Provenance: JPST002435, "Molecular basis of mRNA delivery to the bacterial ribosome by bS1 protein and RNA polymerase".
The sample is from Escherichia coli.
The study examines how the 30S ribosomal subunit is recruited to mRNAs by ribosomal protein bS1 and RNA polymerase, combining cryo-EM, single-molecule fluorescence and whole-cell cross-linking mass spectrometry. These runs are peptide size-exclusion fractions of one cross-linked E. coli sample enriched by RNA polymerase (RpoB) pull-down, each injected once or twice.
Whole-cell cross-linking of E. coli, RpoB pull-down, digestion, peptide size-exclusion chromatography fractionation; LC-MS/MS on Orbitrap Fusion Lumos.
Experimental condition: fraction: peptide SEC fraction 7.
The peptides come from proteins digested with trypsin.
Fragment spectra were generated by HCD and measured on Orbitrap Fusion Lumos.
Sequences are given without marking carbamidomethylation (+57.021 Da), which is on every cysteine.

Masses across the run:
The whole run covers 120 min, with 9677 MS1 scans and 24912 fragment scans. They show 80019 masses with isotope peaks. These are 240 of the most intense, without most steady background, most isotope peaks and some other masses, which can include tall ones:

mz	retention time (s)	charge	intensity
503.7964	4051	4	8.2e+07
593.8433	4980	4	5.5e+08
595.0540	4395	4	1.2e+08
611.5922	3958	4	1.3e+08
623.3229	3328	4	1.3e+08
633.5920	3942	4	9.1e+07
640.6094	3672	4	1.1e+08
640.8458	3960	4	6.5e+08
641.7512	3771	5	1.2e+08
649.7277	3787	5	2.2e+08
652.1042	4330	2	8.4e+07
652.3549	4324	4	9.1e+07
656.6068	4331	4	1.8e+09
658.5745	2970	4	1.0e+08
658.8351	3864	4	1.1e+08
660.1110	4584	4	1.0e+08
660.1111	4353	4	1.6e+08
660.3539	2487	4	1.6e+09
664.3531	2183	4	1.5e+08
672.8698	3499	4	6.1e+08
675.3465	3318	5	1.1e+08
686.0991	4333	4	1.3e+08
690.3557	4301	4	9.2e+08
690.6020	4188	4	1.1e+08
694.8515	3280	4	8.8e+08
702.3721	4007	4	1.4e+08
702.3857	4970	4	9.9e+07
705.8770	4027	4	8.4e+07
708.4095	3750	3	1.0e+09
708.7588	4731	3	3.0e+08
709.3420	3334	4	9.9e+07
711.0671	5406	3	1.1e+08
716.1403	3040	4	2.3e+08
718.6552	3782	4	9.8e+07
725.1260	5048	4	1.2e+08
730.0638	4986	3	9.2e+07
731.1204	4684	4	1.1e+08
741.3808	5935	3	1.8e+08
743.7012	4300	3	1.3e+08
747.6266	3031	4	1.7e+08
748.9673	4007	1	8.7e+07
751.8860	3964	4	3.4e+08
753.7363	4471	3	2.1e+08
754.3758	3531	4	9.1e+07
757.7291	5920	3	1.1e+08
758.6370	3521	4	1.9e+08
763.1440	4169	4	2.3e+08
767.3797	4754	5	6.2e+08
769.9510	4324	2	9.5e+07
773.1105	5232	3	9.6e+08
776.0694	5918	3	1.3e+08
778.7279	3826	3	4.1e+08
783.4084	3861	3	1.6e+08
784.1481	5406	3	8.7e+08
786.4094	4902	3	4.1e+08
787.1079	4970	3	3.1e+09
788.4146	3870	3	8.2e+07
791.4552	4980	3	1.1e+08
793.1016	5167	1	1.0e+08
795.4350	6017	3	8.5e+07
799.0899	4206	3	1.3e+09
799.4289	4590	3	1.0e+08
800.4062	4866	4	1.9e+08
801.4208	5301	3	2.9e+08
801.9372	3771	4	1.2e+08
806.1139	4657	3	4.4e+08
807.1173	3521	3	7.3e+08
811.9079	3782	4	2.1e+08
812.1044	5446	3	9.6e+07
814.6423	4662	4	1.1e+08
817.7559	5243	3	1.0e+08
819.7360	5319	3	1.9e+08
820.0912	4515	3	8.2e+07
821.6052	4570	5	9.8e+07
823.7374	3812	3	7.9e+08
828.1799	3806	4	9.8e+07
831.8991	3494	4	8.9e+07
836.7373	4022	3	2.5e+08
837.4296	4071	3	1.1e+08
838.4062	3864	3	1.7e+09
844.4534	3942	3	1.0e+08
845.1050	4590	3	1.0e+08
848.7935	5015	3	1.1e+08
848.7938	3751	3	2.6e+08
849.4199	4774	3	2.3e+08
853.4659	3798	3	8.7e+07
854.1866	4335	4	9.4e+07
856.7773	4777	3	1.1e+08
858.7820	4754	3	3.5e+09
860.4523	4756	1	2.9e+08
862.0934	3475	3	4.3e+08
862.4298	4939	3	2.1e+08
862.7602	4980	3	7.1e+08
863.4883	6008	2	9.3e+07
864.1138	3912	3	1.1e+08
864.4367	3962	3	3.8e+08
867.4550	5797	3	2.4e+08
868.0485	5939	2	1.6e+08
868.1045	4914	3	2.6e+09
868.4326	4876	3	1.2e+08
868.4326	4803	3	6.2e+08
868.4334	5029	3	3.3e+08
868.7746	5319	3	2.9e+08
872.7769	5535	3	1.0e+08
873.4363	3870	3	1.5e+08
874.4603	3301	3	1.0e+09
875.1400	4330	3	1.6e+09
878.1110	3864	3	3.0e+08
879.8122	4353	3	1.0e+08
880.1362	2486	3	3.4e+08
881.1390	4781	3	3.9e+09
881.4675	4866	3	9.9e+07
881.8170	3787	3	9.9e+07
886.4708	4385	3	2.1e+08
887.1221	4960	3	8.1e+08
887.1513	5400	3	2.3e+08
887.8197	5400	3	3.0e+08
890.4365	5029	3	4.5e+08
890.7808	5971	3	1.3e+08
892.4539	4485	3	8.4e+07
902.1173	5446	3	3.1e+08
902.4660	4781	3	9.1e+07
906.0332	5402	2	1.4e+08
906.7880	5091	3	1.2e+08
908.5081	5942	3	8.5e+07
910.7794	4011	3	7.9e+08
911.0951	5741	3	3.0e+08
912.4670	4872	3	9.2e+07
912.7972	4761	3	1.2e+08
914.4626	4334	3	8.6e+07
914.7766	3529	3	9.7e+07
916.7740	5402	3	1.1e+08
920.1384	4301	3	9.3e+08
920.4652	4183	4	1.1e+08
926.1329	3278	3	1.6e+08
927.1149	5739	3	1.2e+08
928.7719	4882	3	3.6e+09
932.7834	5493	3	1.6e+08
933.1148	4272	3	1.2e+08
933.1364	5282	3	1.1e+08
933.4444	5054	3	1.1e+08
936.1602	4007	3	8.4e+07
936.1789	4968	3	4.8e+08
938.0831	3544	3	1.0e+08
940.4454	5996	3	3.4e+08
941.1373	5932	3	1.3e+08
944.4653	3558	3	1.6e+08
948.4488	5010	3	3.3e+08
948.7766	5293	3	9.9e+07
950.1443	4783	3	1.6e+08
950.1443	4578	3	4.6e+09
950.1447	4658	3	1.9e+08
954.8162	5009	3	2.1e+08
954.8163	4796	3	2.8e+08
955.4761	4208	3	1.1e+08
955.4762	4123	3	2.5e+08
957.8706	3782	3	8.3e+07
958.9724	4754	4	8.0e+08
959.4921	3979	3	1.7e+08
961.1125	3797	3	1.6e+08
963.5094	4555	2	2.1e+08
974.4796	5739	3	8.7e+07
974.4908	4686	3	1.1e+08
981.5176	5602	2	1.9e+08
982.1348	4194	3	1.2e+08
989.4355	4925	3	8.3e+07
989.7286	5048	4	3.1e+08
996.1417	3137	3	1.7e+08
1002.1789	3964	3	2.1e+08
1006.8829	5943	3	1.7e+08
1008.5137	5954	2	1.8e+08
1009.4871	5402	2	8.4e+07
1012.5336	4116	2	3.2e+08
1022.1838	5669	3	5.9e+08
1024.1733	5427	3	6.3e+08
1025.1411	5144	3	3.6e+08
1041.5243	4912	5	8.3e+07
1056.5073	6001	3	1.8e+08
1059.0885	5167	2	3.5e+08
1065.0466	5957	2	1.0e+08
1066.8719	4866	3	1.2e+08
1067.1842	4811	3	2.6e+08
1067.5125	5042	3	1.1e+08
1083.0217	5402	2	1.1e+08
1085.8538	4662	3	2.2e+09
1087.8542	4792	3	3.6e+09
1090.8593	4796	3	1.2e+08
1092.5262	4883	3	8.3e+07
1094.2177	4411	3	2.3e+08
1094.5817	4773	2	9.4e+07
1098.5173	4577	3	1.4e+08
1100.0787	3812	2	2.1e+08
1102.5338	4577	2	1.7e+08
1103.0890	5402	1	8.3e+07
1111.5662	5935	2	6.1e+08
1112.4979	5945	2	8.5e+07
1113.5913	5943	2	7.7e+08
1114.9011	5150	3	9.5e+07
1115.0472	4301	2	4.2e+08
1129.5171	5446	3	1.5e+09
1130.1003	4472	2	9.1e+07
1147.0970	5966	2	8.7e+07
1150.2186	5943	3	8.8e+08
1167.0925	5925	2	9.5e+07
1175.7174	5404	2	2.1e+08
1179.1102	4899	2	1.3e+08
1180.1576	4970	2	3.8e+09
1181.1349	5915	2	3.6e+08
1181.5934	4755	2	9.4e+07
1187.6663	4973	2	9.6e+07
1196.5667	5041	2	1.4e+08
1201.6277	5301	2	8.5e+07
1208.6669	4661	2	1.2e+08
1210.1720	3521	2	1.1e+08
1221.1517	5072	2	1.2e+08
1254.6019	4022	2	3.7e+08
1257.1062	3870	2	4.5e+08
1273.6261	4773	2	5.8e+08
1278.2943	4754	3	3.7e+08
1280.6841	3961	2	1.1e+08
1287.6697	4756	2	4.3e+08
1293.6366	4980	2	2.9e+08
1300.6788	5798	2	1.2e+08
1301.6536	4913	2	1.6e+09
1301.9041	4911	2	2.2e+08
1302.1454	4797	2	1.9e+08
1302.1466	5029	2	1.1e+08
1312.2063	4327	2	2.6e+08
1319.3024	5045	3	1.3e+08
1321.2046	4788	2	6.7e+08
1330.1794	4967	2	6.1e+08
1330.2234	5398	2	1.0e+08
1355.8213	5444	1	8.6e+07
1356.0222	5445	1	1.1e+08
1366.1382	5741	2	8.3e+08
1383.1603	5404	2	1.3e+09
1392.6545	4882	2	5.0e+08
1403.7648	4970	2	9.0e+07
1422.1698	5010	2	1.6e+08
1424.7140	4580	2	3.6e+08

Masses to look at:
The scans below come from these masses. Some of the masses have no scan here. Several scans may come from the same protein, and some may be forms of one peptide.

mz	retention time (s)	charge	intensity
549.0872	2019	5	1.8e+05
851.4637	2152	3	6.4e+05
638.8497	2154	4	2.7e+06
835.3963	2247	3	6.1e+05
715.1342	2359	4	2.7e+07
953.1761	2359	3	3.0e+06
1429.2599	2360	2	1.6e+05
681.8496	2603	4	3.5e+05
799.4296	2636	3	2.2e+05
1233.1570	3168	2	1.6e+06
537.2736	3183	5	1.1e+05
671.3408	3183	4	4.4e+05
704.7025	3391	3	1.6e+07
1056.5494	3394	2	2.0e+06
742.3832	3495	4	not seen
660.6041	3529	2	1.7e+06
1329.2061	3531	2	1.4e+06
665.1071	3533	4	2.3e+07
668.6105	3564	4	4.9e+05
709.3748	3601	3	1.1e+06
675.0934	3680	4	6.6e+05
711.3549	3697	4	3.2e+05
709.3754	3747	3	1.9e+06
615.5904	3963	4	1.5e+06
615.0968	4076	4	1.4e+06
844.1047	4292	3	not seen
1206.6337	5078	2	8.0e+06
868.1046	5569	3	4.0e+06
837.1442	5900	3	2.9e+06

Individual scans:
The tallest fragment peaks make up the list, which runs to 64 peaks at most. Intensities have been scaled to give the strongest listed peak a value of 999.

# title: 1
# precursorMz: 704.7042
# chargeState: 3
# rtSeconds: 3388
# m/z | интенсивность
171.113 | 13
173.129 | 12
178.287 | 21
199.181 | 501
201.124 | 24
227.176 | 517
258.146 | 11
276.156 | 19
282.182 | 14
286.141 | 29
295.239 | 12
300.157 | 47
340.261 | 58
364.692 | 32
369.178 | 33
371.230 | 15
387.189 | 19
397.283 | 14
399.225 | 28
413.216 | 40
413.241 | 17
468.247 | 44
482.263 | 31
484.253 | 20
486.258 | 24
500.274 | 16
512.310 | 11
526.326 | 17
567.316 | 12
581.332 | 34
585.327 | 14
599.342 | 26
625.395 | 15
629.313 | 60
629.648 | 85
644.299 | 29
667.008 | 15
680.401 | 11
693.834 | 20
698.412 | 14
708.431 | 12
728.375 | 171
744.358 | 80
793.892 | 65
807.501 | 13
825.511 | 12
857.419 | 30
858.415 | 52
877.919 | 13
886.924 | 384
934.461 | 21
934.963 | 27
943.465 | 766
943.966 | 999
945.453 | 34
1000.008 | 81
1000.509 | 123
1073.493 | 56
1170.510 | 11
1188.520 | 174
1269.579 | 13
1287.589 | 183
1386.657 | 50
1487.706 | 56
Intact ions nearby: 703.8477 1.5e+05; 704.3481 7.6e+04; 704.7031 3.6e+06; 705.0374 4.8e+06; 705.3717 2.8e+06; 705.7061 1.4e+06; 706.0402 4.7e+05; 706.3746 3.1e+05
ID: ILIGEVTVVDESEPFAHEK 0.99
Explained peaks: int. IG at 171.11, int. VT-CO at 173.13, a2 at 199.18, int. VT at 201.12, b2 at 227.18, y2-H2O at 258.15, y2 at 276.16, int. GEV at 286.14, int. IGE at 300.16, b3 at 340.26, y6²⁺ at 364.69, int. GEVT at 387.19, b4 at 397.28, int. IGEV at 399.23, y3 at 413.22, int. LIGE at 413.24, y4 at 484.25, b5 at 526.33, b6 at 625.40, y17³⁺ at 629.31, y17³⁺ M+1 at 629.65, y11²⁺ at 644.30, y18³⁺ at 667.01, y12²⁺ at 693.83, b7-H2O at 708.43, y6 at 728.38, y13²⁺ at 744.36, y14²⁺ at 793.89, b8-H2O at 807.50, b8 at 825.51, y7 at 857.42, y15²⁺ at 858.42, y16-H2O²⁺ at 877.92, y16²⁺ at 886.92, y17-H2O²⁺ at 934.46, y17-H2O²⁺ M+1 at 934.96, y17²⁺ at 943.47, y17²⁺ M+1 at 943.97, y18²⁺ at 1000.01, y18²⁺ M+1 at 1000.51, y9 at 1073.49, y10-H2O at 1170.51, y10 at 1188.52, y11-H2O at 1269.58, y11 at 1287.59, y12 at 1386.66, y13 at 1487.71

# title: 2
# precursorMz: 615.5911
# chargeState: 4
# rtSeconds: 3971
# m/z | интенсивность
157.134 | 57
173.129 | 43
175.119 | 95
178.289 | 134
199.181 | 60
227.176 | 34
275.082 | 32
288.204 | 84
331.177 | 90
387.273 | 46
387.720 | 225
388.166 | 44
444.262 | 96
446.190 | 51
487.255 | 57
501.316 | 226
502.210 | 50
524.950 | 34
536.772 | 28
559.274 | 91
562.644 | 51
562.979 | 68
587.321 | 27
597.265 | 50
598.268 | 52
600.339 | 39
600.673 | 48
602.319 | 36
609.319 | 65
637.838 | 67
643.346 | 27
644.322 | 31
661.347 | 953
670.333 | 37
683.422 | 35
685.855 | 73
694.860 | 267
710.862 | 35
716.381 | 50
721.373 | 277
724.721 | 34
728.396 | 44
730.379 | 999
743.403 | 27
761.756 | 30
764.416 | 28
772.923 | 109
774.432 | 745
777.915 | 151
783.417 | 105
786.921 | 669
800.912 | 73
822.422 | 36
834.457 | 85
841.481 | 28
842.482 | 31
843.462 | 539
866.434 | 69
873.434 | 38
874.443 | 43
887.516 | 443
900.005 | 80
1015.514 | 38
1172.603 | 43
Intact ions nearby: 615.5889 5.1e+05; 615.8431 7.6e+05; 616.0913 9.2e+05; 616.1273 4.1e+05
ID: LGSQFHIPH[Oxidation]GLANALLICNVIR 0.35; alternatively LGSQFHIP[Oxidation]HGLANALLICNVIR 0.35
Localization is not certain.
Explained peaks for the leading candidate: y1 at 175.12, int. LL-CO at 199.18, int. LL at 227.18, int. CN at 275.08, y2 at 288.20, y5²⁺ at 331.18, y3 at 387.27, y6²⁺ at 387.72, int. ICN at 388.17, y7²⁺ at 444.26, b14³⁺ at 487.26, y4 at 501.32, b15³⁺ at 524.95, b10-H2O²⁺ at 536.77, b16³⁺ at 562.64, b16³⁺ M+1 at 562.98, y21⁴⁺ at 587.32, b17³⁺ at 600.34, b17³⁺ M+1 at 600.67, b11²⁺ at 602.32, b12²⁺ at 637.84, y5-NH3 at 644.32, y5 at 661.35, b6 at 670.33, b13-H2O²⁺ at 685.86, b13²⁺ at 694.86, b14-H2O²⁺ at 721.37, b20³⁺ at 724.72, b14²⁺ at 730.38, y6 at 774.43, b15-H2O²⁺ at 777.92, b7 at 783.42, b15²⁺ at 786.92, b16-H2O²⁺ at 834.46, b16²⁺ at 843.46, y7 at 887.52, b17²⁺ at 900.01, b9-H2O at 1015.51

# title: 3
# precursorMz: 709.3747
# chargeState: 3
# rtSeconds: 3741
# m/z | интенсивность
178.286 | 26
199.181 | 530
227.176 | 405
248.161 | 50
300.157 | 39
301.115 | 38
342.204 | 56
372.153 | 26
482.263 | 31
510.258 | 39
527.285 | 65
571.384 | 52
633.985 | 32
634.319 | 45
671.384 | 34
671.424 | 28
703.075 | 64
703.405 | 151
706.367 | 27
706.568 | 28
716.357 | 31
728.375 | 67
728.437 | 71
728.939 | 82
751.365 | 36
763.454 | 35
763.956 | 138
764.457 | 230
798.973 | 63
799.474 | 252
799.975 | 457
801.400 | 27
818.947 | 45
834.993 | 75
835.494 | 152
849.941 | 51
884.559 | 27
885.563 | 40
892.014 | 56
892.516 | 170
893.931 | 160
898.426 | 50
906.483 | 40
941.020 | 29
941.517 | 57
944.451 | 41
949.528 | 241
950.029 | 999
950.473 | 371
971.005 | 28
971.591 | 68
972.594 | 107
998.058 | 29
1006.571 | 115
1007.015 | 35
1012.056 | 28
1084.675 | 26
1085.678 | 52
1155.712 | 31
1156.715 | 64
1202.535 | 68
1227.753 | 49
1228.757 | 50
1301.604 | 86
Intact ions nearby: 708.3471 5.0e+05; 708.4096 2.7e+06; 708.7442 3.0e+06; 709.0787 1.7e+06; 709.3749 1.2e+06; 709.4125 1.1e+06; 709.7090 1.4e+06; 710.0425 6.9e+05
ID: ILIGEVTVVDE[Methyl]SEPFAHEK 0.25; alternatively ILIGEVTVVD[Methyl]ESEPFAHEK 0.10
Localization is not certain.
Explained peaks for the leading candidate: a2 at 199.18, b2 at 227.18, int. IGE at 300.16, y17³⁺ at 633.99, y17³⁺ M+1 at 634.32, y6 at 728.38, y13²⁺ at 751.37, y16²⁺ at 893.93, y8 at 944.45, y17²⁺ at 950.47, y18²⁺ at 1007.02, y10 at 1202.54, y11 at 1301.60

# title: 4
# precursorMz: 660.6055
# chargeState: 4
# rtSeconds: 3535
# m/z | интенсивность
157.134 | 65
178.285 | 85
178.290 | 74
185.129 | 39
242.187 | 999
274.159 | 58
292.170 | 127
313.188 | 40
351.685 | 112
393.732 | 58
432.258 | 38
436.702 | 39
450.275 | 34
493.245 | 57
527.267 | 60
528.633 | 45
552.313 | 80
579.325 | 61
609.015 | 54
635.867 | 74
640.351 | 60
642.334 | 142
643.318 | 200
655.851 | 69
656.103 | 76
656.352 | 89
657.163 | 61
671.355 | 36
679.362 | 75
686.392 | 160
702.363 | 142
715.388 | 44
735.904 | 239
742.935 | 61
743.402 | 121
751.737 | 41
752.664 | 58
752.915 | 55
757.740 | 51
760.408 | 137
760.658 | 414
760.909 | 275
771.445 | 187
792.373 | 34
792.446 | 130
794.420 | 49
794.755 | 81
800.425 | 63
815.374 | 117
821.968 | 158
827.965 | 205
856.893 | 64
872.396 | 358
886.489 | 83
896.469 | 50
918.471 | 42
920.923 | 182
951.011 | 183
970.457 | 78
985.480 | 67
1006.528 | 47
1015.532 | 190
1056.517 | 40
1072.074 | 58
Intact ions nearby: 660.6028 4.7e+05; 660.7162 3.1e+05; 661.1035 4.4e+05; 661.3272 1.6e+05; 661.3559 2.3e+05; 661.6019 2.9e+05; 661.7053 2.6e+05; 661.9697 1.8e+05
ID: KGAELANSFKPDVIIALGGGSPMD[Dehydrated]AAK 0.20; alternatively KGAELANSFKPDVIIALGGGS[Dehydrated]PMDAAK 0.15
Localization is not certain.
Explained peaks for the leading candidate: y10²⁺ at 436.70, y11²⁺ at 493.25, b15³⁺ at 528.63, b16³⁺ at 552.31, b18³⁺ at 609.02, p-H2O⁴⁺ at 656.10, p-NH3⁴⁺ at 656.35, b13²⁺ at 679.36, b14²⁺ at 735.90, b15²⁺ at 792.45, y9 at 815.37, b16²⁺ at 827.97, y10 at 872.40, b9 at 918.47, y11 at 985.48, y12 at 1056.52

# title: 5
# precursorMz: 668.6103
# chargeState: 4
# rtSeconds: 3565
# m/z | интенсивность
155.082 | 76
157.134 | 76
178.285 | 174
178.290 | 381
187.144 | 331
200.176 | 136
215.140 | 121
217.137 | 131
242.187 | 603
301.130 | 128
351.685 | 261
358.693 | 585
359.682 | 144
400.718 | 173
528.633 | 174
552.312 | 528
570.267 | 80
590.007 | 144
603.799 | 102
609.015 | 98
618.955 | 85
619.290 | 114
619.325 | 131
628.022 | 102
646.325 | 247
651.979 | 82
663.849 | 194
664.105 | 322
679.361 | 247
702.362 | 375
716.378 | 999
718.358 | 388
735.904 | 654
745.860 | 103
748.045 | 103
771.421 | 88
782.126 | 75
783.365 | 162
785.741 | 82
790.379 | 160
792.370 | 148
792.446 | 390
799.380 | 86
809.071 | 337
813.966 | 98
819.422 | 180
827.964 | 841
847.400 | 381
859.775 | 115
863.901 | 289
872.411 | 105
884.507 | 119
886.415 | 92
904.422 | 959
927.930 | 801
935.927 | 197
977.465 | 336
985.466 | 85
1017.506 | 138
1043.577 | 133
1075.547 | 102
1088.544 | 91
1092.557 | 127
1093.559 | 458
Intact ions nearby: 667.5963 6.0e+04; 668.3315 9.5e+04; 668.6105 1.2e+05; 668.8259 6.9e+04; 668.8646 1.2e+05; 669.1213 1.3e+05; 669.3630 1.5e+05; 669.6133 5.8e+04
ID: none found

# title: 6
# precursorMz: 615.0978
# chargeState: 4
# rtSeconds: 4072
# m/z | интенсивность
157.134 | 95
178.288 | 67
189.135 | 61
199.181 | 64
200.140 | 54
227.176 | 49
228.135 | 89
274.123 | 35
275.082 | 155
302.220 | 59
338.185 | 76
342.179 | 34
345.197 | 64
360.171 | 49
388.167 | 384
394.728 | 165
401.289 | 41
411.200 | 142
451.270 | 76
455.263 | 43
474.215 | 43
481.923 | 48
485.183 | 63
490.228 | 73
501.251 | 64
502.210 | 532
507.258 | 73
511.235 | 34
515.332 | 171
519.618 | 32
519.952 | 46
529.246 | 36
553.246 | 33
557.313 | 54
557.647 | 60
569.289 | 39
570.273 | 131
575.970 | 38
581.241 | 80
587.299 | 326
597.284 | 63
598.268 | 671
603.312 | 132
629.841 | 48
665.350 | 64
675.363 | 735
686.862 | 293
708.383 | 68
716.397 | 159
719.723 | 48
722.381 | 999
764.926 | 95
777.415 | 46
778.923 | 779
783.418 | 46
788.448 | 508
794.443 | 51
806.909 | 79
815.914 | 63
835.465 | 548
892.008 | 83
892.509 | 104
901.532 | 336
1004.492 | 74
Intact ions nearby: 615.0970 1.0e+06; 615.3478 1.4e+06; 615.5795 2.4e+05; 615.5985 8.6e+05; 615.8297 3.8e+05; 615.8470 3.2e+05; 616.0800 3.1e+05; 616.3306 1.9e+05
ID: LGSQFHIPHGLANALLICNVIR[Methyl] 0.90
Explained peaks: y1 at 189.14, int. LL-CO at 199.18, int. LL at 227.18, int. IC at 274.12, int. CN at 275.08, y2 at 302.22, y5²⁺ at 338.19, int. ICN at 388.17, y6²⁺ at 394.73, y3 at 401.29, y7²⁺ at 451.27, b14³⁺ at 481.92, int. LICN at 501.25, y4 at 515.33, b15³⁺ at 519.62, b15³⁺ M+1 at 519.95, b16³⁺ at 557.31, b16³⁺ M+1 at 557.65, b12²⁺ at 629.84, y5 at 675.36, b13²⁺ at 686.86, b14²⁺ at 722.38, b15²⁺ at 778.92, b7 at 783.42, y6 at 788.45, b16²⁺ at 835.47, b17²⁺ at 892.01, b17²⁺ M+1 at 892.51, y7 at 901.53

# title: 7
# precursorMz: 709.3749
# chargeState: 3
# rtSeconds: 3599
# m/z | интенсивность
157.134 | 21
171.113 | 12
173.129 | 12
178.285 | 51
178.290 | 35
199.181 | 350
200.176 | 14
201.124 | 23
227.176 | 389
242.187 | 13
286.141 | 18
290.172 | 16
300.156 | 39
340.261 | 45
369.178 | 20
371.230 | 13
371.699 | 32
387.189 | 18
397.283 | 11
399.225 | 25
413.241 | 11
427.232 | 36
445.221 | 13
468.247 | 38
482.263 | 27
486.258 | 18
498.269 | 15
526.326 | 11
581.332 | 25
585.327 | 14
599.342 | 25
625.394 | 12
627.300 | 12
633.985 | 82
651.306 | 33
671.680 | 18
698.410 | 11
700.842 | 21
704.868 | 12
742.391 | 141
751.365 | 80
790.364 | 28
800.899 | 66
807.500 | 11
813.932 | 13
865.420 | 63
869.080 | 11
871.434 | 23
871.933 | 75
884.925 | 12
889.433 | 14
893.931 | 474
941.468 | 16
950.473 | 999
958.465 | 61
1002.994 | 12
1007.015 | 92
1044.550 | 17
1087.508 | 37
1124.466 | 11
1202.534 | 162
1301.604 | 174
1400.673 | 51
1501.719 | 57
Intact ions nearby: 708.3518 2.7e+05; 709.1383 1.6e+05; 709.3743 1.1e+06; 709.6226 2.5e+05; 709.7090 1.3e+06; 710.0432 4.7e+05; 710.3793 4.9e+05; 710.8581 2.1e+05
Compared with scan 1, the neutral mass is about 14.01 Da heavier. Shared peaks include that scan's b2, b3, b4, b5 and b6. Shifted by that mass, divided by the ion's charge: that scan's y2 to 290.17, y3 to 427.23, y4 to 498.27, y6 to 742.39, y6²⁺ to 371.70.
ID: ILIGEVTVVDESEPFAHE[Methyl]K 0.90
Explained peaks: int. IG at 171.11, int. VT-CO at 173.13, a2 at 199.18, int. VT at 201.12, b2 at 227.18, int. GEV at 286.14, y2 at 290.17, int. IGE at 300.16, b3 at 340.26, y6²⁺ at 371.70, int. GEVT at 387.19, b4 at 397.28, int. IGEV at 399.23, int. LIGE at 413.24, y3 at 427.23, y4 at 498.27, b5 at 526.33, b6 at 625.39, y17³⁺ at 633.99, y11²⁺ at 651.31, y18³⁺ at 671.68, y12²⁺ at 700.84, y6 at 742.39, y13²⁺ at 751.37, y14²⁺ at 800.90, b8-H2O at 807.50, y15²⁺ at 865.42, y7 at 871.43, y16-H2O²⁺ at 884.93, y16²⁺ at 893.93, y17-H2O²⁺ at 941.47, y17²⁺ at 950.47, y8 at 958.47, y18²⁺ at 1007.02, y9 at 1087.51, y10 at 1202.53, y11 at 1301.60, y12 at 1400.67, y13 at 1501.72

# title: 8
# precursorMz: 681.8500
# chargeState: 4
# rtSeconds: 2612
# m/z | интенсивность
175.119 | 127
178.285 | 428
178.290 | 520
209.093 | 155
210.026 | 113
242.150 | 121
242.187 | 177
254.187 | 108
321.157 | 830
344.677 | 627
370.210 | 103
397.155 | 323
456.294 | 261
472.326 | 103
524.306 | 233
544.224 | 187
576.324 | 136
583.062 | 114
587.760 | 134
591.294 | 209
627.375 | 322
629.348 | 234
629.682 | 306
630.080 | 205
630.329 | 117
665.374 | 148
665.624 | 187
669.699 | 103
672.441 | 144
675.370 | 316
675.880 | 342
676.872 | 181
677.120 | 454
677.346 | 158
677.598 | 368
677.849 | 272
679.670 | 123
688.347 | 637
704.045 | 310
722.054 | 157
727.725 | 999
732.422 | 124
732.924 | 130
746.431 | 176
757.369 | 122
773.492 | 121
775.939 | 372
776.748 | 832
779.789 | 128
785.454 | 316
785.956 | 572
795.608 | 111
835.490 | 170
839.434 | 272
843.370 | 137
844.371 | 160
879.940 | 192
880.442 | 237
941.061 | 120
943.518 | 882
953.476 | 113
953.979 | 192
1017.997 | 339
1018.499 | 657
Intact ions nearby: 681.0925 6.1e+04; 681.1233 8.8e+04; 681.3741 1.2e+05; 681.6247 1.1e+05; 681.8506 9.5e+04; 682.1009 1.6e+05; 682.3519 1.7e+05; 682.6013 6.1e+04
ID: [Gln->pyro-Glu]-QPGMFASHPTHSISLPRPTQDIPAR 0.90
Explained peaks: y1 at 175.12, b2 at 209.09, b4 at 397.16, y4 at 456.29, b5 at 544.22, b11²⁺ at 587.76, y17³⁺ at 629.35, y17³⁺ M+1 at 629.68, y12²⁺ at 675.88, p-H2O⁴⁺ at 677.35, p-NH3⁴⁺ at 677.60, p-NH3⁴⁺ M+1 at 677.85, y19³⁺ at 704.05, y20³⁺ at 727.73, y13²⁺ at 732.42, y13²⁺ M+1 at 732.92, y14²⁺ at 775.94, y21³⁺ at 776.75, y23³⁺ at 839.43, y17²⁺ at 943.52, b18-H2O²⁺ at 953.98

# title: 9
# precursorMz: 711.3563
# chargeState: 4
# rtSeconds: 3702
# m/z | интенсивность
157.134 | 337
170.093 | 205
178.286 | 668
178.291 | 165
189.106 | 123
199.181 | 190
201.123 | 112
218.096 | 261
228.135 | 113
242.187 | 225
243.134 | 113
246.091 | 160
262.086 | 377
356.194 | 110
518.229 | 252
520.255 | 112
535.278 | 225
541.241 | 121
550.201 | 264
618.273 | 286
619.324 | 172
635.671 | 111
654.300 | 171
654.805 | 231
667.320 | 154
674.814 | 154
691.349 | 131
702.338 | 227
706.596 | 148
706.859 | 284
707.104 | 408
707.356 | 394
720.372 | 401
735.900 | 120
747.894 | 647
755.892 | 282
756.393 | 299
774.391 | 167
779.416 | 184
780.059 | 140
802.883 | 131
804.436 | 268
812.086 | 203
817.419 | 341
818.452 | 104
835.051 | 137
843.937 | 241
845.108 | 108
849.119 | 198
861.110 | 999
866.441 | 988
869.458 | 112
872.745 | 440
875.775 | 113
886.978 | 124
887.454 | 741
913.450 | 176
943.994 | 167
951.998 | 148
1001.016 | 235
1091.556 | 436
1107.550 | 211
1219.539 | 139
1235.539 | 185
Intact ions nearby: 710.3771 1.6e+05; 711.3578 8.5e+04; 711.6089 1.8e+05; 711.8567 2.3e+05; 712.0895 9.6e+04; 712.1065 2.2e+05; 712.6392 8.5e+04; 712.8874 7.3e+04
ID: NM[Oxidation]FIRPSDEELAGFKPDFIVMNGAK 0.90
Explained peaks: y2-NH3 at 201.12, b2 at 262.09, y5 at 520.26, b10²⁺ at 618.27, y6 at 619.32, b11²⁺ at 674.81, p-NH3⁴⁺ at 707.10, p-NH3⁴⁺ M+1 at 707.36, y14²⁺ at 747.89, y21³⁺ at 774.39, y15²⁺ at 804.44, y22³⁺ at 812.09, y23³⁺ at 861.11, b8-CH4SO at 913.45, y10 at 1091.56, b10 at 1235.54

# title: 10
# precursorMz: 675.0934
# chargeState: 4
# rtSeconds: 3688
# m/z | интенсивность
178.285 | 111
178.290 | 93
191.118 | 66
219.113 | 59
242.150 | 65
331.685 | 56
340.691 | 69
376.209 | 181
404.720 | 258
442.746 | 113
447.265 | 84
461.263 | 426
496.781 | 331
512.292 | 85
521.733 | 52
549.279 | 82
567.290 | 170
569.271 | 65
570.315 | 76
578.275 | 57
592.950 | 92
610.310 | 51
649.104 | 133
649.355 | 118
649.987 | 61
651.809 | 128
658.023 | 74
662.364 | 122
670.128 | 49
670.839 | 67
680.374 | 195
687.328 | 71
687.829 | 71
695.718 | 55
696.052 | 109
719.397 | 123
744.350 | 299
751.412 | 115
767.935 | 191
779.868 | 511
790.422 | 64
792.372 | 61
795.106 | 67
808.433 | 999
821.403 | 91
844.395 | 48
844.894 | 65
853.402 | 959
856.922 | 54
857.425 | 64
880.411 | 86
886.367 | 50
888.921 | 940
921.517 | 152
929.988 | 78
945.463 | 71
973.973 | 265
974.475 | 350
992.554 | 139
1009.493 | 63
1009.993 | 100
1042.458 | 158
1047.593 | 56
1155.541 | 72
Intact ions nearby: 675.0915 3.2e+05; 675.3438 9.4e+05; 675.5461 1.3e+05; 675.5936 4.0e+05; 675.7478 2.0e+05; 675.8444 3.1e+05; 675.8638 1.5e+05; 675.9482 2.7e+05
ID: VHSAATIAGIAFANAFLGVCHSM[Oxidation]AHK 0.99
Explained peaks: int. AF-CO at 191.12, int. AF at 219.11, int. IAG at 242.15, b7-H2O²⁺ at 331.69, b7²⁺ at 340.69, b8²⁺ at 376.21, b9²⁺ at 404.72, b10²⁺ at 461.26, b11²⁺ at 496.78, y9²⁺ at 521.73, b6-H2O at 549.28, b6 at 567.29, y15³⁺ at 569.27, b12²⁺ at 570.32, y10²⁺ at 578.28, y16³⁺ at 592.95, y11²⁺ at 651.81, b7-H2O at 662.36, p-NH3⁴⁺ at 670.84, b7 at 680.37, y12²⁺ at 687.33, y12²⁺ M+1 at 687.83, y13²⁺ at 744.35, b8 at 751.41, y14²⁺ at 779.87, b9-H2O at 790.42, b9 at 808.43, y15-CH4SO²⁺ at 821.40, y15-H2O²⁺ at 844.40, y15-NH3²⁺ at 844.89, y15²⁺ at 853.40, y16-CH4SO²⁺ at 856.92, y16-CH4SO²⁺ M+1 at 857.43, y16-NH3²⁺ at 880.41, y7 at 886.37, y16²⁺ at 888.92, b10 at 921.52, y17²⁺ at 945.46, y18²⁺ at 973.97, y18²⁺ M+1 at 974.48, b11 at 992.55, y19²⁺ at 1009.49, y19²⁺ M+1 at 1009.99, y9 at 1042.46, y10 at 1155.54

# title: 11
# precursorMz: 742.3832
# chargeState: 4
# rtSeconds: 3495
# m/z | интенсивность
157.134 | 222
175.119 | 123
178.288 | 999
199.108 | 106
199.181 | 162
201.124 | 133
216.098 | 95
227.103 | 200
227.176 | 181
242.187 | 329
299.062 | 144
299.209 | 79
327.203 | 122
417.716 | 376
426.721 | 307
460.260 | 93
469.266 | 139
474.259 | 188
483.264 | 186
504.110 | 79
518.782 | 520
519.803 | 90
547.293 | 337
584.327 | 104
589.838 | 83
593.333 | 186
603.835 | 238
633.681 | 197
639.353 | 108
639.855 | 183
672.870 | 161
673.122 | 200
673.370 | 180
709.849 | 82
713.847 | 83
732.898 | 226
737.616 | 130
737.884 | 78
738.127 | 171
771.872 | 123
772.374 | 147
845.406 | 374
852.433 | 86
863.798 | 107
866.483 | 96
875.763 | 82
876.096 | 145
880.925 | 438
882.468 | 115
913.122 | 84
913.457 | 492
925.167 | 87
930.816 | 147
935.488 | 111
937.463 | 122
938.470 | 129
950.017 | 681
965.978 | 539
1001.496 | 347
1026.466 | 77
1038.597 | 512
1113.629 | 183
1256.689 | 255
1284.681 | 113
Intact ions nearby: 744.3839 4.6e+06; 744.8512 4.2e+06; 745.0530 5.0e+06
ID: ERVHSAATIAGIAFANAFLGVCHSMAHK 0.90
Explained peaks: b8-H2O²⁺ at 417.72, b8²⁺ at 426.72, b9-H2O²⁺ at 474.26, b9²⁺ at 483.26, b10²⁺ at 518.78, b11²⁺ at 547.29, b12²⁺ at 603.84, b13²⁺ at 639.35, p-H2O⁴⁺ at 737.88, p-NH3⁴⁺ at 738.13, y14²⁺ at 771.87, y14²⁺ M+1 at 772.37, y15²⁺ at 845.41, b8 at 852.43, y16²⁺ at 880.93, y17²⁺ at 937.46, y18²⁺ at 965.98, y19²⁺ at 1001.50, y9 at 1026.47

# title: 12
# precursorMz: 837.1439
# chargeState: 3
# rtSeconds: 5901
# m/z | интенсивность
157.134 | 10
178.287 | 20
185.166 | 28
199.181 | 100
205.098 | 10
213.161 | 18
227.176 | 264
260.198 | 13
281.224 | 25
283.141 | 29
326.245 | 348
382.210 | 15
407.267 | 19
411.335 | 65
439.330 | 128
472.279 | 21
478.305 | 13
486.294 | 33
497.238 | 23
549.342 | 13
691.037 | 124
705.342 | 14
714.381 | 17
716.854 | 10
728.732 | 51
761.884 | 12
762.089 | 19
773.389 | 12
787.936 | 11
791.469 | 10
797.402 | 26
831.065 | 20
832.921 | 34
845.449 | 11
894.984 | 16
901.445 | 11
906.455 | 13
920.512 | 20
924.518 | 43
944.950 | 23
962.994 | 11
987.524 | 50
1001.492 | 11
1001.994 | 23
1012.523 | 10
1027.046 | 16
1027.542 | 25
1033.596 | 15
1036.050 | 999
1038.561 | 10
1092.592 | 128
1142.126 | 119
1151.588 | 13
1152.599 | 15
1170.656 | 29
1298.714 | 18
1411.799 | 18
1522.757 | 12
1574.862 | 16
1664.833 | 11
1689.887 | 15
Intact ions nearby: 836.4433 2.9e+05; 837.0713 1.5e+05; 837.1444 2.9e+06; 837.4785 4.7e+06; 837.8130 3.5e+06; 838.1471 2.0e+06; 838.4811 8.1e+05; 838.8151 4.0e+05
ID: LLVIPGQVDYLQHIEELAAFIK 0.99
Explained peaks: int. LV-CO at 185.17, a2 at 199.18, int. LV at 213.16, b2 at 227.18, y2 at 260.20, int. PGQ at 283.14, b3 at 326.25, int. PGQV at 382.21, y3 at 407.27, a4 at 411.34, b4 at 439.33, y4 at 478.31, int. PGQVD at 497.24, y5 at 549.34, y19³⁺ at 728.73, y13²⁺ at 787.94, y7 at 791.47, y14²⁺ at 845.45, y15²⁺ at 894.98, y8 at 920.51, y17²⁺ at 987.52, y18-H2O²⁺ at 1027.05, y18-NH3²⁺ at 1027.54, y9 at 1033.60, y18²⁺ at 1036.05, y19²⁺ at 1092.59, y20²⁺ at 1142.13, y10 at 1170.66, y11 at 1298.71, y12 at 1411.80, y13 at 1574.86, y14 at 1689.89

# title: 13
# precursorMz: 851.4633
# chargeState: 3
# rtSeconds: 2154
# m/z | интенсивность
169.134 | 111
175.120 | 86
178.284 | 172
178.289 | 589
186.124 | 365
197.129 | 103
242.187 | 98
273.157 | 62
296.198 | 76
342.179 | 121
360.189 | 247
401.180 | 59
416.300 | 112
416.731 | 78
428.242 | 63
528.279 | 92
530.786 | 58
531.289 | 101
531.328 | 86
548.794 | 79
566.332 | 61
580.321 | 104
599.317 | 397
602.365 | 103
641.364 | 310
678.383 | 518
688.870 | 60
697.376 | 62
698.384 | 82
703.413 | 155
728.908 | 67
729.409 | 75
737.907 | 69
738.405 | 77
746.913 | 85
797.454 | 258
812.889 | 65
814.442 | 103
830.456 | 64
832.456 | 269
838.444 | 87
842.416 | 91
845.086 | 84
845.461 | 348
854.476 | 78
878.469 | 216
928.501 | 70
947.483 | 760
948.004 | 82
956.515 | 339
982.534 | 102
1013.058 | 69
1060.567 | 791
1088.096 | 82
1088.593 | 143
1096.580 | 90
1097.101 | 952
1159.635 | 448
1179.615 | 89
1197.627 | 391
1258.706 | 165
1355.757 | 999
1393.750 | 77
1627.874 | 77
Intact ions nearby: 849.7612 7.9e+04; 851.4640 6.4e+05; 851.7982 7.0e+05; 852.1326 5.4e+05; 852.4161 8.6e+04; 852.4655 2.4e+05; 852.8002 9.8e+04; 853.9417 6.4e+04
ID: SSGKPAIGVGAGNTPVVIDETADIKR 0.99
Explained peaks: int. PV-CO at 169.13, y1 at 175.12, int. GK at 186.12, int. PV at 197.13, int. IK at 242.19, int. SGK at 273.16, int. PVV at 296.20, b4-H2O at 342.18, b4 at 360.19, y3 at 416.30, y7²⁺ at 416.73, b6 at 528.28, y9²⁺ at 530.79, y4 at 531.33, b13²⁺ at 548.79, y10²⁺ at 580.32, b14²⁺ at 599.32, y5 at 602.37, b7 at 641.36, y12²⁺ at 678.38, b16-NH3²⁺ at 688.87, b16²⁺ at 697.38, b8 at 698.38, y6 at 703.41, y13²⁺ at 728.91, y13²⁺ M+1 at 729.41, b17-H2O²⁺ at 737.91, b17-NH3²⁺ at 738.41, b17²⁺ at 746.91, b9 at 797.45, y15²⁺ at 814.44, y7 at 832.46, p-H2O³⁺ at 845.46, b10 at 854.48, y17²⁺ at 878.47, y8 at 947.48, y19-NH3²⁺ at 948.00, y19²⁺ at 956.52, b12 at 982.53, y20²⁺ at 1013.06, y9 at 1060.57, y22-H2O²⁺ at 1088.10, y22-NH3²⁺ at 1088.59, b13 at 1096.58, y22²⁺ at 1097.10, y10 at 1159.64, b14-H2O at 1179.62, b14 at 1197.63, y11 at 1258.71, y12 at 1355.76, b16 at 1393.75, y15 at 1627.87

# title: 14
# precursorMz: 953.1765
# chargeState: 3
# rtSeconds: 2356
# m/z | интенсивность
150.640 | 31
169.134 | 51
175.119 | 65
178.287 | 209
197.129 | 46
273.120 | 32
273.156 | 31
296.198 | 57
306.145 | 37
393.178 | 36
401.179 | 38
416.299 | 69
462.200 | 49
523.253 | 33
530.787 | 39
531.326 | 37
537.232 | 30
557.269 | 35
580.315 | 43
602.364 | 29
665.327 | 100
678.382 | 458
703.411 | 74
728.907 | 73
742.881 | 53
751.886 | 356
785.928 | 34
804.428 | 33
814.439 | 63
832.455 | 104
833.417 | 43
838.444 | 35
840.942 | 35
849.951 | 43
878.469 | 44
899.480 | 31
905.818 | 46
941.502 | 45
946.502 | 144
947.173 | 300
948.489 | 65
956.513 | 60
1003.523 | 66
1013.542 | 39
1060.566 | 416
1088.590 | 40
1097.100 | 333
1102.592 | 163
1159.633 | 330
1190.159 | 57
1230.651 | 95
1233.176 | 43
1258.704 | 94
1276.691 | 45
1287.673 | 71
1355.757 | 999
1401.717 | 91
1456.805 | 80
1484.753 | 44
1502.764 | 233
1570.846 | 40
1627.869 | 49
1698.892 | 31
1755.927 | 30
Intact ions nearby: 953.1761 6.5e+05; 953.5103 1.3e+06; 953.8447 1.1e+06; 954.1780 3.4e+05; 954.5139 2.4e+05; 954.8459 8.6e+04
Against scan 13, the neutral mass is about 305.14 Da heavier. The peaks in common include scan 13's y12, y12²⁺, y13²⁺, y15, y15²⁺, y17²⁺, y19²⁺ and y22²⁺. Shifted by that mass: scan 13's b4 to 665.33 (b7 here), b6 to 833.42 (b9 here), b7 to 946.50 (b10 here), b8 to 1003.52 (b11 here), b9 to 1102.59 (b12 here).
ID: AAYSSGKPAIGVGAGNTPVVIDETADIKR 0.99
Explained peaks: int. PV-CO at 169.13, y1 at 175.12, int. PV at 197.13, int. GNT at 273.12, int. SGK at 273.16, int. PVV at 296.20, b3 at 306.15, b4 at 393.18, y3 at 416.30, b5-H2O at 462.20, y9²⁺ at 530.79, y4 at 531.33, b6 at 537.23, b13²⁺ at 580.32, y5 at 602.36, b7 at 665.33, y12²⁺ at 678.38, y6 at 703.41, y13²⁺ at 728.91, b17-H2O²⁺ at 742.88, b17²⁺ at 751.89, y14²⁺ at 785.93, y15²⁺ at 814.44, y7 at 832.46, b9 at 833.42, b19-H2O²⁺ at 840.94, b19²⁺ at 849.95, y17²⁺ at 878.47, b20²⁺ at 899.48, y27³⁺ at 905.82, b10 at 946.50, p-H2O³⁺ at 947.17, y19²⁺ at 956.51, b11 at 1003.52, b22²⁺ at 1013.54, y9 at 1060.57, y22-NH3²⁺ at 1088.59, y22²⁺ at 1097.10, b12 at 1102.59, b14 at 1230.65, y25²⁺ at 1233.18, y11 at 1258.70, y26²⁺ at 1276.69, b15 at 1287.67, y12 at 1355.76, b16 at 1401.72, y13 at 1456.81, b17-H2O at 1484.75, b17 at 1502.76, y14 at 1570.85, y15 at 1627.87, b19 at 1698.89, y17 at 1755.93

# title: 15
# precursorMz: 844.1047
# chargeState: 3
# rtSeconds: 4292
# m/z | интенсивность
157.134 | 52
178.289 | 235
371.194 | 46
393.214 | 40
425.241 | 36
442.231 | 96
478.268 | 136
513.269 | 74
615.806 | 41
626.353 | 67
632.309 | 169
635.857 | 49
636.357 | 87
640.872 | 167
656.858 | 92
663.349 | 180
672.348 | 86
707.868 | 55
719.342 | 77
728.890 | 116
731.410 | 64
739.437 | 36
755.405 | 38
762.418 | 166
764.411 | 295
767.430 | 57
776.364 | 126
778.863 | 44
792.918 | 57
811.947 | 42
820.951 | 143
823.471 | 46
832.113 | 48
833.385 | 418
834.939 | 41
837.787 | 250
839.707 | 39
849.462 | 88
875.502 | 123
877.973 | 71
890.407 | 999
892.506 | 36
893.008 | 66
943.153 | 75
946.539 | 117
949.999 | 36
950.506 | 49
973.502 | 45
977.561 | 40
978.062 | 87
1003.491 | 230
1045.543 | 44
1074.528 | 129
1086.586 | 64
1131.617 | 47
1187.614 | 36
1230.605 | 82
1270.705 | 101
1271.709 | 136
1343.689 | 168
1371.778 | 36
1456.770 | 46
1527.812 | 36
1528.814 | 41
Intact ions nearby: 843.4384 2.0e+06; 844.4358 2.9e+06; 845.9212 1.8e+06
ID: GAELAN[Deamidated]SFKPDVIIALGGGSPMDAAK 0.80
Explained peaks: b4 at 371.19, int. PDVI at 425.24, b5 at 442.23, b12²⁺ at 615.81, y6 at 632.31, b13-H2O²⁺ at 663.35, b13²⁺ at 672.35, y7 at 719.34, b14²⁺ at 728.89, b15-H2O²⁺ at 755.41, b15²⁺ at 764.41, y8 at 776.36, b16-H2O²⁺ at 811.95, b16²⁺ at 820.95, y9 at 833.39, b17²⁺ at 849.46, b18²⁺ at 877.97, y10 at 890.41, b20²⁺ at 950.00, b20²⁺ M+1 at 950.51, y11 at 1003.49, y12 at 1074.53, y13 at 1187.61, b12 at 1230.61, b13 at 1343.69, b14 at 1456.77, b15 at 1527.81, b15 M+1 at 1528.81

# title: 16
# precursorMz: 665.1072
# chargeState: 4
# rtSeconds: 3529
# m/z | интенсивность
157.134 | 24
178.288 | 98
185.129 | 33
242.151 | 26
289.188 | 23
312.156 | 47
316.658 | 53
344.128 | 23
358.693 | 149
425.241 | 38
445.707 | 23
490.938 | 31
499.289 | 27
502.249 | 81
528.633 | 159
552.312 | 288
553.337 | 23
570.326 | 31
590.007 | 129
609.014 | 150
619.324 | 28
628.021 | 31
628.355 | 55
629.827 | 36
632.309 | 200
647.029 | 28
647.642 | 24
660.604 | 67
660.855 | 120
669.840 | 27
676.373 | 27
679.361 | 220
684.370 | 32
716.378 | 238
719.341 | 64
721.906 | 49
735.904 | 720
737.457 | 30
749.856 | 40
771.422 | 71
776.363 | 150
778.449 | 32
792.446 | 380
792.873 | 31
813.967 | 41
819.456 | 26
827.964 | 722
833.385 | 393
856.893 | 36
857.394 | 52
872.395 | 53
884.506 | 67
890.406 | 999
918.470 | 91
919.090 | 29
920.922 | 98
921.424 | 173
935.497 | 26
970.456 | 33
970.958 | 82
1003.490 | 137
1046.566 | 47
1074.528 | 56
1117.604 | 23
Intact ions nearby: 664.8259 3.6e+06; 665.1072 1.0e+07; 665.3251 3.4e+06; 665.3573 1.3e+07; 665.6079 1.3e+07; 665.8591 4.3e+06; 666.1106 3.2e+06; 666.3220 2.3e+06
ID: KGAELANSFKPDVIIALGGGSPMDAAK 0.99
Explained peaks: int. LA-CO at 157.13, int. LA at 185.13, int. ALG at 242.15, y3 at 289.19, int. PDV at 312.16, y6²⁺ at 316.66, int. PMD at 344.13, int. PDVI at 425.24, y10²⁺ at 445.71, b14³⁺ at 490.94, b5 at 499.29, y11²⁺ at 502.25, b15³⁺ at 528.63, b16³⁺ at 552.31, b6 at 570.33, b17³⁺ at 590.01, b18³⁺ at 609.01, b19³⁺ at 628.02, b19³⁺ M+1 at 628.36, b12²⁺ at 629.83, y6 at 632.31, b20³⁺ at 647.03, p-H2O⁴⁺ at 660.60, p-NH3⁴⁺ at 660.86, b13²⁺ at 679.36, b7 at 684.37, y7 at 719.34, b14²⁺ at 735.90, y8 at 776.36, b15²⁺ at 792.45, b16-NH3²⁺ at 819.46, b16²⁺ at 827.96, y9 at 833.39, y10-H2O at 872.40, b17²⁺ at 884.51, y10 at 890.41, b9 at 918.47, y19-NH3²⁺ at 935.50, y11 at 1003.49, b10 at 1046.57, y12 at 1074.53

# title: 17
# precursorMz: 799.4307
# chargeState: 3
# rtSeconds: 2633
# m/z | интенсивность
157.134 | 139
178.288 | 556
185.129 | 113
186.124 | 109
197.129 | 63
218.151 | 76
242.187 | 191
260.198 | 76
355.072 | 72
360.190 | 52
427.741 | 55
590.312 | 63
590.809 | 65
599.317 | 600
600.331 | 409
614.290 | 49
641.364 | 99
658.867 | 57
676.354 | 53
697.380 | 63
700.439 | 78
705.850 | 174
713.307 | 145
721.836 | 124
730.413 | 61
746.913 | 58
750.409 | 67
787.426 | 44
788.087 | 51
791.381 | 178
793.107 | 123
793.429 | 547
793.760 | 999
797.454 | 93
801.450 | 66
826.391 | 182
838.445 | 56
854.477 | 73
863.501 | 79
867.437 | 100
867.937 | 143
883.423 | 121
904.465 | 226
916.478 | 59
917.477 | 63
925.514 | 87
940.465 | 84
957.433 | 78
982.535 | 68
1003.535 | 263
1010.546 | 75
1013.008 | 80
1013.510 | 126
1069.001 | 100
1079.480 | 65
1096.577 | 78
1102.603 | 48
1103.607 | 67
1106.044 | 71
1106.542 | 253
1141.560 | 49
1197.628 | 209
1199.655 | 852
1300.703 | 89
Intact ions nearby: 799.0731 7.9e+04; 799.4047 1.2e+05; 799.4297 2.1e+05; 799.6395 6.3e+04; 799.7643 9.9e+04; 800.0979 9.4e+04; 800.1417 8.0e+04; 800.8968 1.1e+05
Against scan 13, this peptide measures about 156.10 Da lighter. The peaks in common include that scan's b9, b10, b12, b13, b14, b14²⁺, b16²⁺ and b17²⁺. Shifted by that mass: scan 13's y3 to 260.20 (y2 here), y7 to 676.35 (y6 here), y8 to 791.38 (y7 here), y9 to 904.47 (y8 here), y10 to 1003.54 (y9 here).
ID: SSGKPAIGVGAGNTPVVIDETADIK 0.99
Explained peaks: int. AI-CO at 157.13, int. AI at 185.13, int. GK at 186.12, int. PV at 197.13, y2-H2O at 242.19, y2 at 260.20, b4 at 360.19, b10²⁺ at 427.74, b14-H2O²⁺ at 590.31, b14-NH3²⁺ at 590.81, b14²⁺ at 599.32, y11²⁺ at 600.33, b7 at 641.36, y6 at 676.35, b16²⁺ at 697.38, b17²⁺ at 746.91, y7 at 791.38, p-H2O³⁺ at 793.43, p-NH3³⁺ at 793.76, b9 at 797.45, b10 at 854.48, y8 at 904.47, b20-H2O²⁺ at 916.48, b11 at 925.51, b12 at 982.54, y9 at 1003.54, y21-NH3²⁺ at 1010.55, b13 at 1096.58, y10 at 1102.60, b14 at 1197.63, y11 at 1199.66, y12 at 1300.70

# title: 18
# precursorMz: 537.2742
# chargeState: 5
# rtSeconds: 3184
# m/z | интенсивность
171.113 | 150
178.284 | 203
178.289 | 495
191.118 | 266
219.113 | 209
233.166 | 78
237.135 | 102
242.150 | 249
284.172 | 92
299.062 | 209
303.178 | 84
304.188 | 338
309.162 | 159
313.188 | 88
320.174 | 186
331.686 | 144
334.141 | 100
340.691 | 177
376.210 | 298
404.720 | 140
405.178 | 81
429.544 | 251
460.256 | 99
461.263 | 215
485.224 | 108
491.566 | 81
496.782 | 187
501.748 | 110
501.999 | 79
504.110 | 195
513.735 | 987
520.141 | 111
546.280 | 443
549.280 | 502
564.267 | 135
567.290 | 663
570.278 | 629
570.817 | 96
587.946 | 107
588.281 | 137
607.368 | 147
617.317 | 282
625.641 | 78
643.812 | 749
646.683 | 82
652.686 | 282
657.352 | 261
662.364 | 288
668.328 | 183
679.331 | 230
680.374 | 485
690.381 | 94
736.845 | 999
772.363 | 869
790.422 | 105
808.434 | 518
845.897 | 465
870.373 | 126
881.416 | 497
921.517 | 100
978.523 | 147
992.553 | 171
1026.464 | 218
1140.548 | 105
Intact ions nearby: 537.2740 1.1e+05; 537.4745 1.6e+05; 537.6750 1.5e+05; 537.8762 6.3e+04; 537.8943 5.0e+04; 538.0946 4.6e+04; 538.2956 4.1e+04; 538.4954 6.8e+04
Relative to scan 10, this peptide measures about 15.01 Da lighter. Recurring here: that scan's b7²⁺, b8²⁺, b9, b9²⁺, b10, b10²⁺, b11 and b11²⁺. Shifted by that mass, divided by the ion's charge: scan 10's y13²⁺ to 736.85, y14²⁺ to 772.36, y15²⁺ to 845.90, y15³⁺ to 564.27, y16²⁺ to 881.42.
ID: VHSAATIAGIAFAN[Deamidated]AFLGVCHSMAHK 0.99
Explained peaks: int. GI at 171.11, int. AF-CO at 191.12, int. AF at 219.11, b2 at 237.14, int. IAG at 242.15, y2 at 284.17, int. AGIA at 313.19, b7-H2O²⁺ at 331.69, int. FAN[Deamidated] at 334.14, b7²⁺ at 340.69, b8²⁺ at 376.21, b9²⁺ at 404.72, int. AFAN[Deamidated] at 405.18, y11³⁺ at 429.54, b10²⁺ at 461.26, y8²⁺ at 485.22, y13³⁺ at 491.57, b11²⁺ at 496.78, y9²⁺ at 513.74, b6-H2O at 549.28, y15³⁺ at 564.27, b6 at 567.29, y10²⁺ at 570.28, y16³⁺ at 587.95, y16³⁺ M+1 at 588.28, y17³⁺ at 625.64, y11²⁺ at 643.81, b7-H2O at 662.36, y19³⁺ at 668.33, y12²⁺ at 679.33, b7 at 680.37, y13²⁺ at 736.85, y14²⁺ at 772.36, b9-H2O at 790.42, b9 at 808.43, y15²⁺ at 845.90, y7 at 870.37, y16²⁺ at 881.42, b10 at 921.52, b11 at 992.55, y9 at 1026.46

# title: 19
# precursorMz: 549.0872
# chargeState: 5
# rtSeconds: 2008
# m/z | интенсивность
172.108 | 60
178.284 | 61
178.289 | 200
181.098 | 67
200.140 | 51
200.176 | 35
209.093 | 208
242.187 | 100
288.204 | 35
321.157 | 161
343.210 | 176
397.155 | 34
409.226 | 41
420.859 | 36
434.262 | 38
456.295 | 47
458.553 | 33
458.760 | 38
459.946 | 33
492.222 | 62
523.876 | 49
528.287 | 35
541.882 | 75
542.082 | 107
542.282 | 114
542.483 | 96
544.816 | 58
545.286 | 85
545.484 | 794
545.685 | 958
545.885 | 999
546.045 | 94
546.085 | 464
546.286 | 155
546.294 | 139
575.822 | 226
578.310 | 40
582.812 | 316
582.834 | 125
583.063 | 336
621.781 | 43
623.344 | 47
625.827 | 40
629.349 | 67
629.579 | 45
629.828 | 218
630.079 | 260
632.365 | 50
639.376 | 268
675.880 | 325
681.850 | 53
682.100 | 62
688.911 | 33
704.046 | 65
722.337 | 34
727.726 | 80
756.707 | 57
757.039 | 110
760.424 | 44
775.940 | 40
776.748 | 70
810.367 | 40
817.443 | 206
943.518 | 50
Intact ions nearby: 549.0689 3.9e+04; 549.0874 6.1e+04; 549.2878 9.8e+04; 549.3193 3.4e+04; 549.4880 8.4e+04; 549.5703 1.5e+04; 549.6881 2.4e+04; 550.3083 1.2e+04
Against scan 8, this peptide measures about 17.03 Da heavier. The peaks in common include scan 8's y4, y12²⁺, y14²⁺, y17²⁺, y17³⁺, y19³⁺, y20³⁺ and y21³⁺.
ID: QPGMFASHPTHSISLPRPTQDIPAR 0.90
Explained peaks: y3²⁺ at 172.11, b2-NH3 at 209.09, y3 at 343.21, b4-NH3 at 397.16, y4 at 456.30, p-H2O⁵⁺ at 545.48, p-NH3⁵⁺ at 545.69, p-NH3⁵⁺ M+1 at 545.89, p-NH3⁵⁺ M+2 at 546.09, p-NH3⁵⁺ M+3 at 546.29, y10²⁺ at 575.82, y17³⁺ at 629.35, y11²⁺ at 632.37, y12²⁺ at 675.88, y19³⁺ at 704.05, y20³⁺ at 727.73, y14²⁺ at 775.94, y21³⁺ at 776.75, y17²⁺ at 943.52

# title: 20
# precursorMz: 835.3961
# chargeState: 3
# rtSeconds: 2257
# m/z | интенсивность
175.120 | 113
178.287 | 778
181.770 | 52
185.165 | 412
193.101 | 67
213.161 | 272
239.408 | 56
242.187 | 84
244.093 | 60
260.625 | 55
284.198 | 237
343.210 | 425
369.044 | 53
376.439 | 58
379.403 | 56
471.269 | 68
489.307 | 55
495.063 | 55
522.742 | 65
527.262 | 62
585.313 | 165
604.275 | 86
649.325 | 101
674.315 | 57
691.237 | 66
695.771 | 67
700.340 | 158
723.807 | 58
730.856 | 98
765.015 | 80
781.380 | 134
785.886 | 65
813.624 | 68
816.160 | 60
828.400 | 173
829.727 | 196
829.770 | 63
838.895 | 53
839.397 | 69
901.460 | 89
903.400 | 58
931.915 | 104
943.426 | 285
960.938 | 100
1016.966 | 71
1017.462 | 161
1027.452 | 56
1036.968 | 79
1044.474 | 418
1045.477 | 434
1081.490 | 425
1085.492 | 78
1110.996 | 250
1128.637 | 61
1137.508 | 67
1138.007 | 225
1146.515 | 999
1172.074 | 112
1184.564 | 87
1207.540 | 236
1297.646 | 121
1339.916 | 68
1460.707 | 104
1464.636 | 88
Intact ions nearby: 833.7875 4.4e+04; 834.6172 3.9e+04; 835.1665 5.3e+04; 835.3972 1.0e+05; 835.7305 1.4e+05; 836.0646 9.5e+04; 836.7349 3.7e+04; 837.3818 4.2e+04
ID: LVAMGGIGHTSCLYTDQDNQPAR 0.99
Explained peaks: y1 at 175.12, a2 at 185.17, b2 at 213.16, int. DQ at 244.09, b3 at 284.20, y3 at 343.21, y4 at 471.27, y9²⁺ at 522.74, y5 at 585.31, y10²⁺ at 604.28, b13²⁺ at 649.33, y6 at 700.34, b14²⁺ at 730.86, b15²⁺ at 781.38, y7 at 828.40, p-NH3³⁺ at 829.73, b16²⁺ at 838.90, b16²⁺ M+1 at 839.40, y15²⁺ at 903.40, y16²⁺ at 931.92, y8 at 943.43, y18²⁺ at 1016.97, b19²⁺ at 1017.46, y9-NH3 at 1027.45, y19-NH3²⁺ at 1036.97, y9 at 1044.47, y19²⁺ at 1045.48, b20²⁺ at 1081.49, y20²⁺ at 1111.00, y21-H2O²⁺ at 1137.51, y21-NH3²⁺ at 1138.01, y21²⁺ at 1146.52, b12 at 1184.56, y10 at 1207.54, b13 at 1297.65, b14 at 1460.71

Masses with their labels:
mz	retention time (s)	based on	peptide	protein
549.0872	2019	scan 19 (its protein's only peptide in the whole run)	QPGMFASHPTHSISLPRPTQDIPAR	menD (rests on one peptide)
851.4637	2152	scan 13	SSGKPAIGVGAGNTPVVIDETADIKR	adhE
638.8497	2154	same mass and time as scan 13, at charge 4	SSGKPAIGVGAGNTPVVIDETADIKR	adhE
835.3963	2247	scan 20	LVAMGGIGHTSCLYTDQDNQPAR	adhE
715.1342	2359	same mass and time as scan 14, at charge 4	AAYSSGKPAIGVGAGNTPVVIDETADIKR	adhE
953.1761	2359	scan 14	AAYSSGKPAIGVGAGNTPVVIDETADIKR	adhE
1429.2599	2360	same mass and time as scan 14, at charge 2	AAYSSGKPAIGVGAGNTPVVIDETADIKR	adhE
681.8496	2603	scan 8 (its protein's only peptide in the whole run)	[Gln->pyro-Glu]-QPGMFASHPTHSISLPRPTQDIPAR	menD (rests on one peptide)
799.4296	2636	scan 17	SSGKPAIGVGAGNTPVVIDETADIK	adhE
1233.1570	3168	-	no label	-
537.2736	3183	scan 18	VHSAATIAGIAFAN[Deamidated]AFLGVCHSMAHK	adhE
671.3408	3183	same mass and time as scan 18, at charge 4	VHSAATIAGIAFAN[Deamidated]AFLGVCHSMAHK	adhE
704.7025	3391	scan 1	ILIGEVTVVDESEPFAHEK	adhE
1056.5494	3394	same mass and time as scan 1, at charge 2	ILIGEVTVVDESEPFAHEK	adhE
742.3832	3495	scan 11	ERVHSAATIAGIAFANAFLGVCHSMAHK	adhE
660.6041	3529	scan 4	KGAELANSFKPDVIIALGGGSPMD[Dehydrated]AAK (only a guess)	adhE, if the peptide is right
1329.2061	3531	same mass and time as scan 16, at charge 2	KGAELANSFKPDVIIALGGGSPMDAAK	adhE
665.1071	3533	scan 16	KGAELANSFKPDVIIALGGGSPMDAAK	adhE
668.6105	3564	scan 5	no label	-
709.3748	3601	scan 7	ILIGEVTVVDESEPFAHE[Methyl]K	adhE
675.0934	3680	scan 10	VHSAATIAGIAFANAFLGVCHSM[Oxidation]AHK	adhE
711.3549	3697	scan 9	NM[Oxidation]FIRPSDEELAGFKPDFIVMNGAK	pckA
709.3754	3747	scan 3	ILIGEVTVVDE[Methyl]SEPFAHEK (only a guess)	adhE, if the peptide is right
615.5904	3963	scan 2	LGSQFHIPH[Oxidation]GLANALLICNVIR (only a guess)	adhE, if the peptide is right
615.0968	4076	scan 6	LGSQFHIPHGLANALLICNVIR[Methyl]	adhE
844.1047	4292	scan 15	GAELAN[Deamidated]SFKPDVIIALGGGSPMDAAK (uncertain)	adhE, if the peptide is right
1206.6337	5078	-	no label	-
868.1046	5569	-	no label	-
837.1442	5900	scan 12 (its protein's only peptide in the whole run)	LLVIPGQVDYLQHIEELAAFIK	yjjW (rests on one peptide)

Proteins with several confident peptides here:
- Scans 1, 6, 7, 10, 11, 13, 14, 16, 17, 18 and 20: 9 peptides of Bifunctional aldehyde-alcohol dehydrogenase AdhE (adhE, P0A9Q8). These scans cover residues 201-229, 318-336, 359-381, 527-553 and 701-750 of its 891 residues. Scans 2, 3, 4 and 15 may belong here too.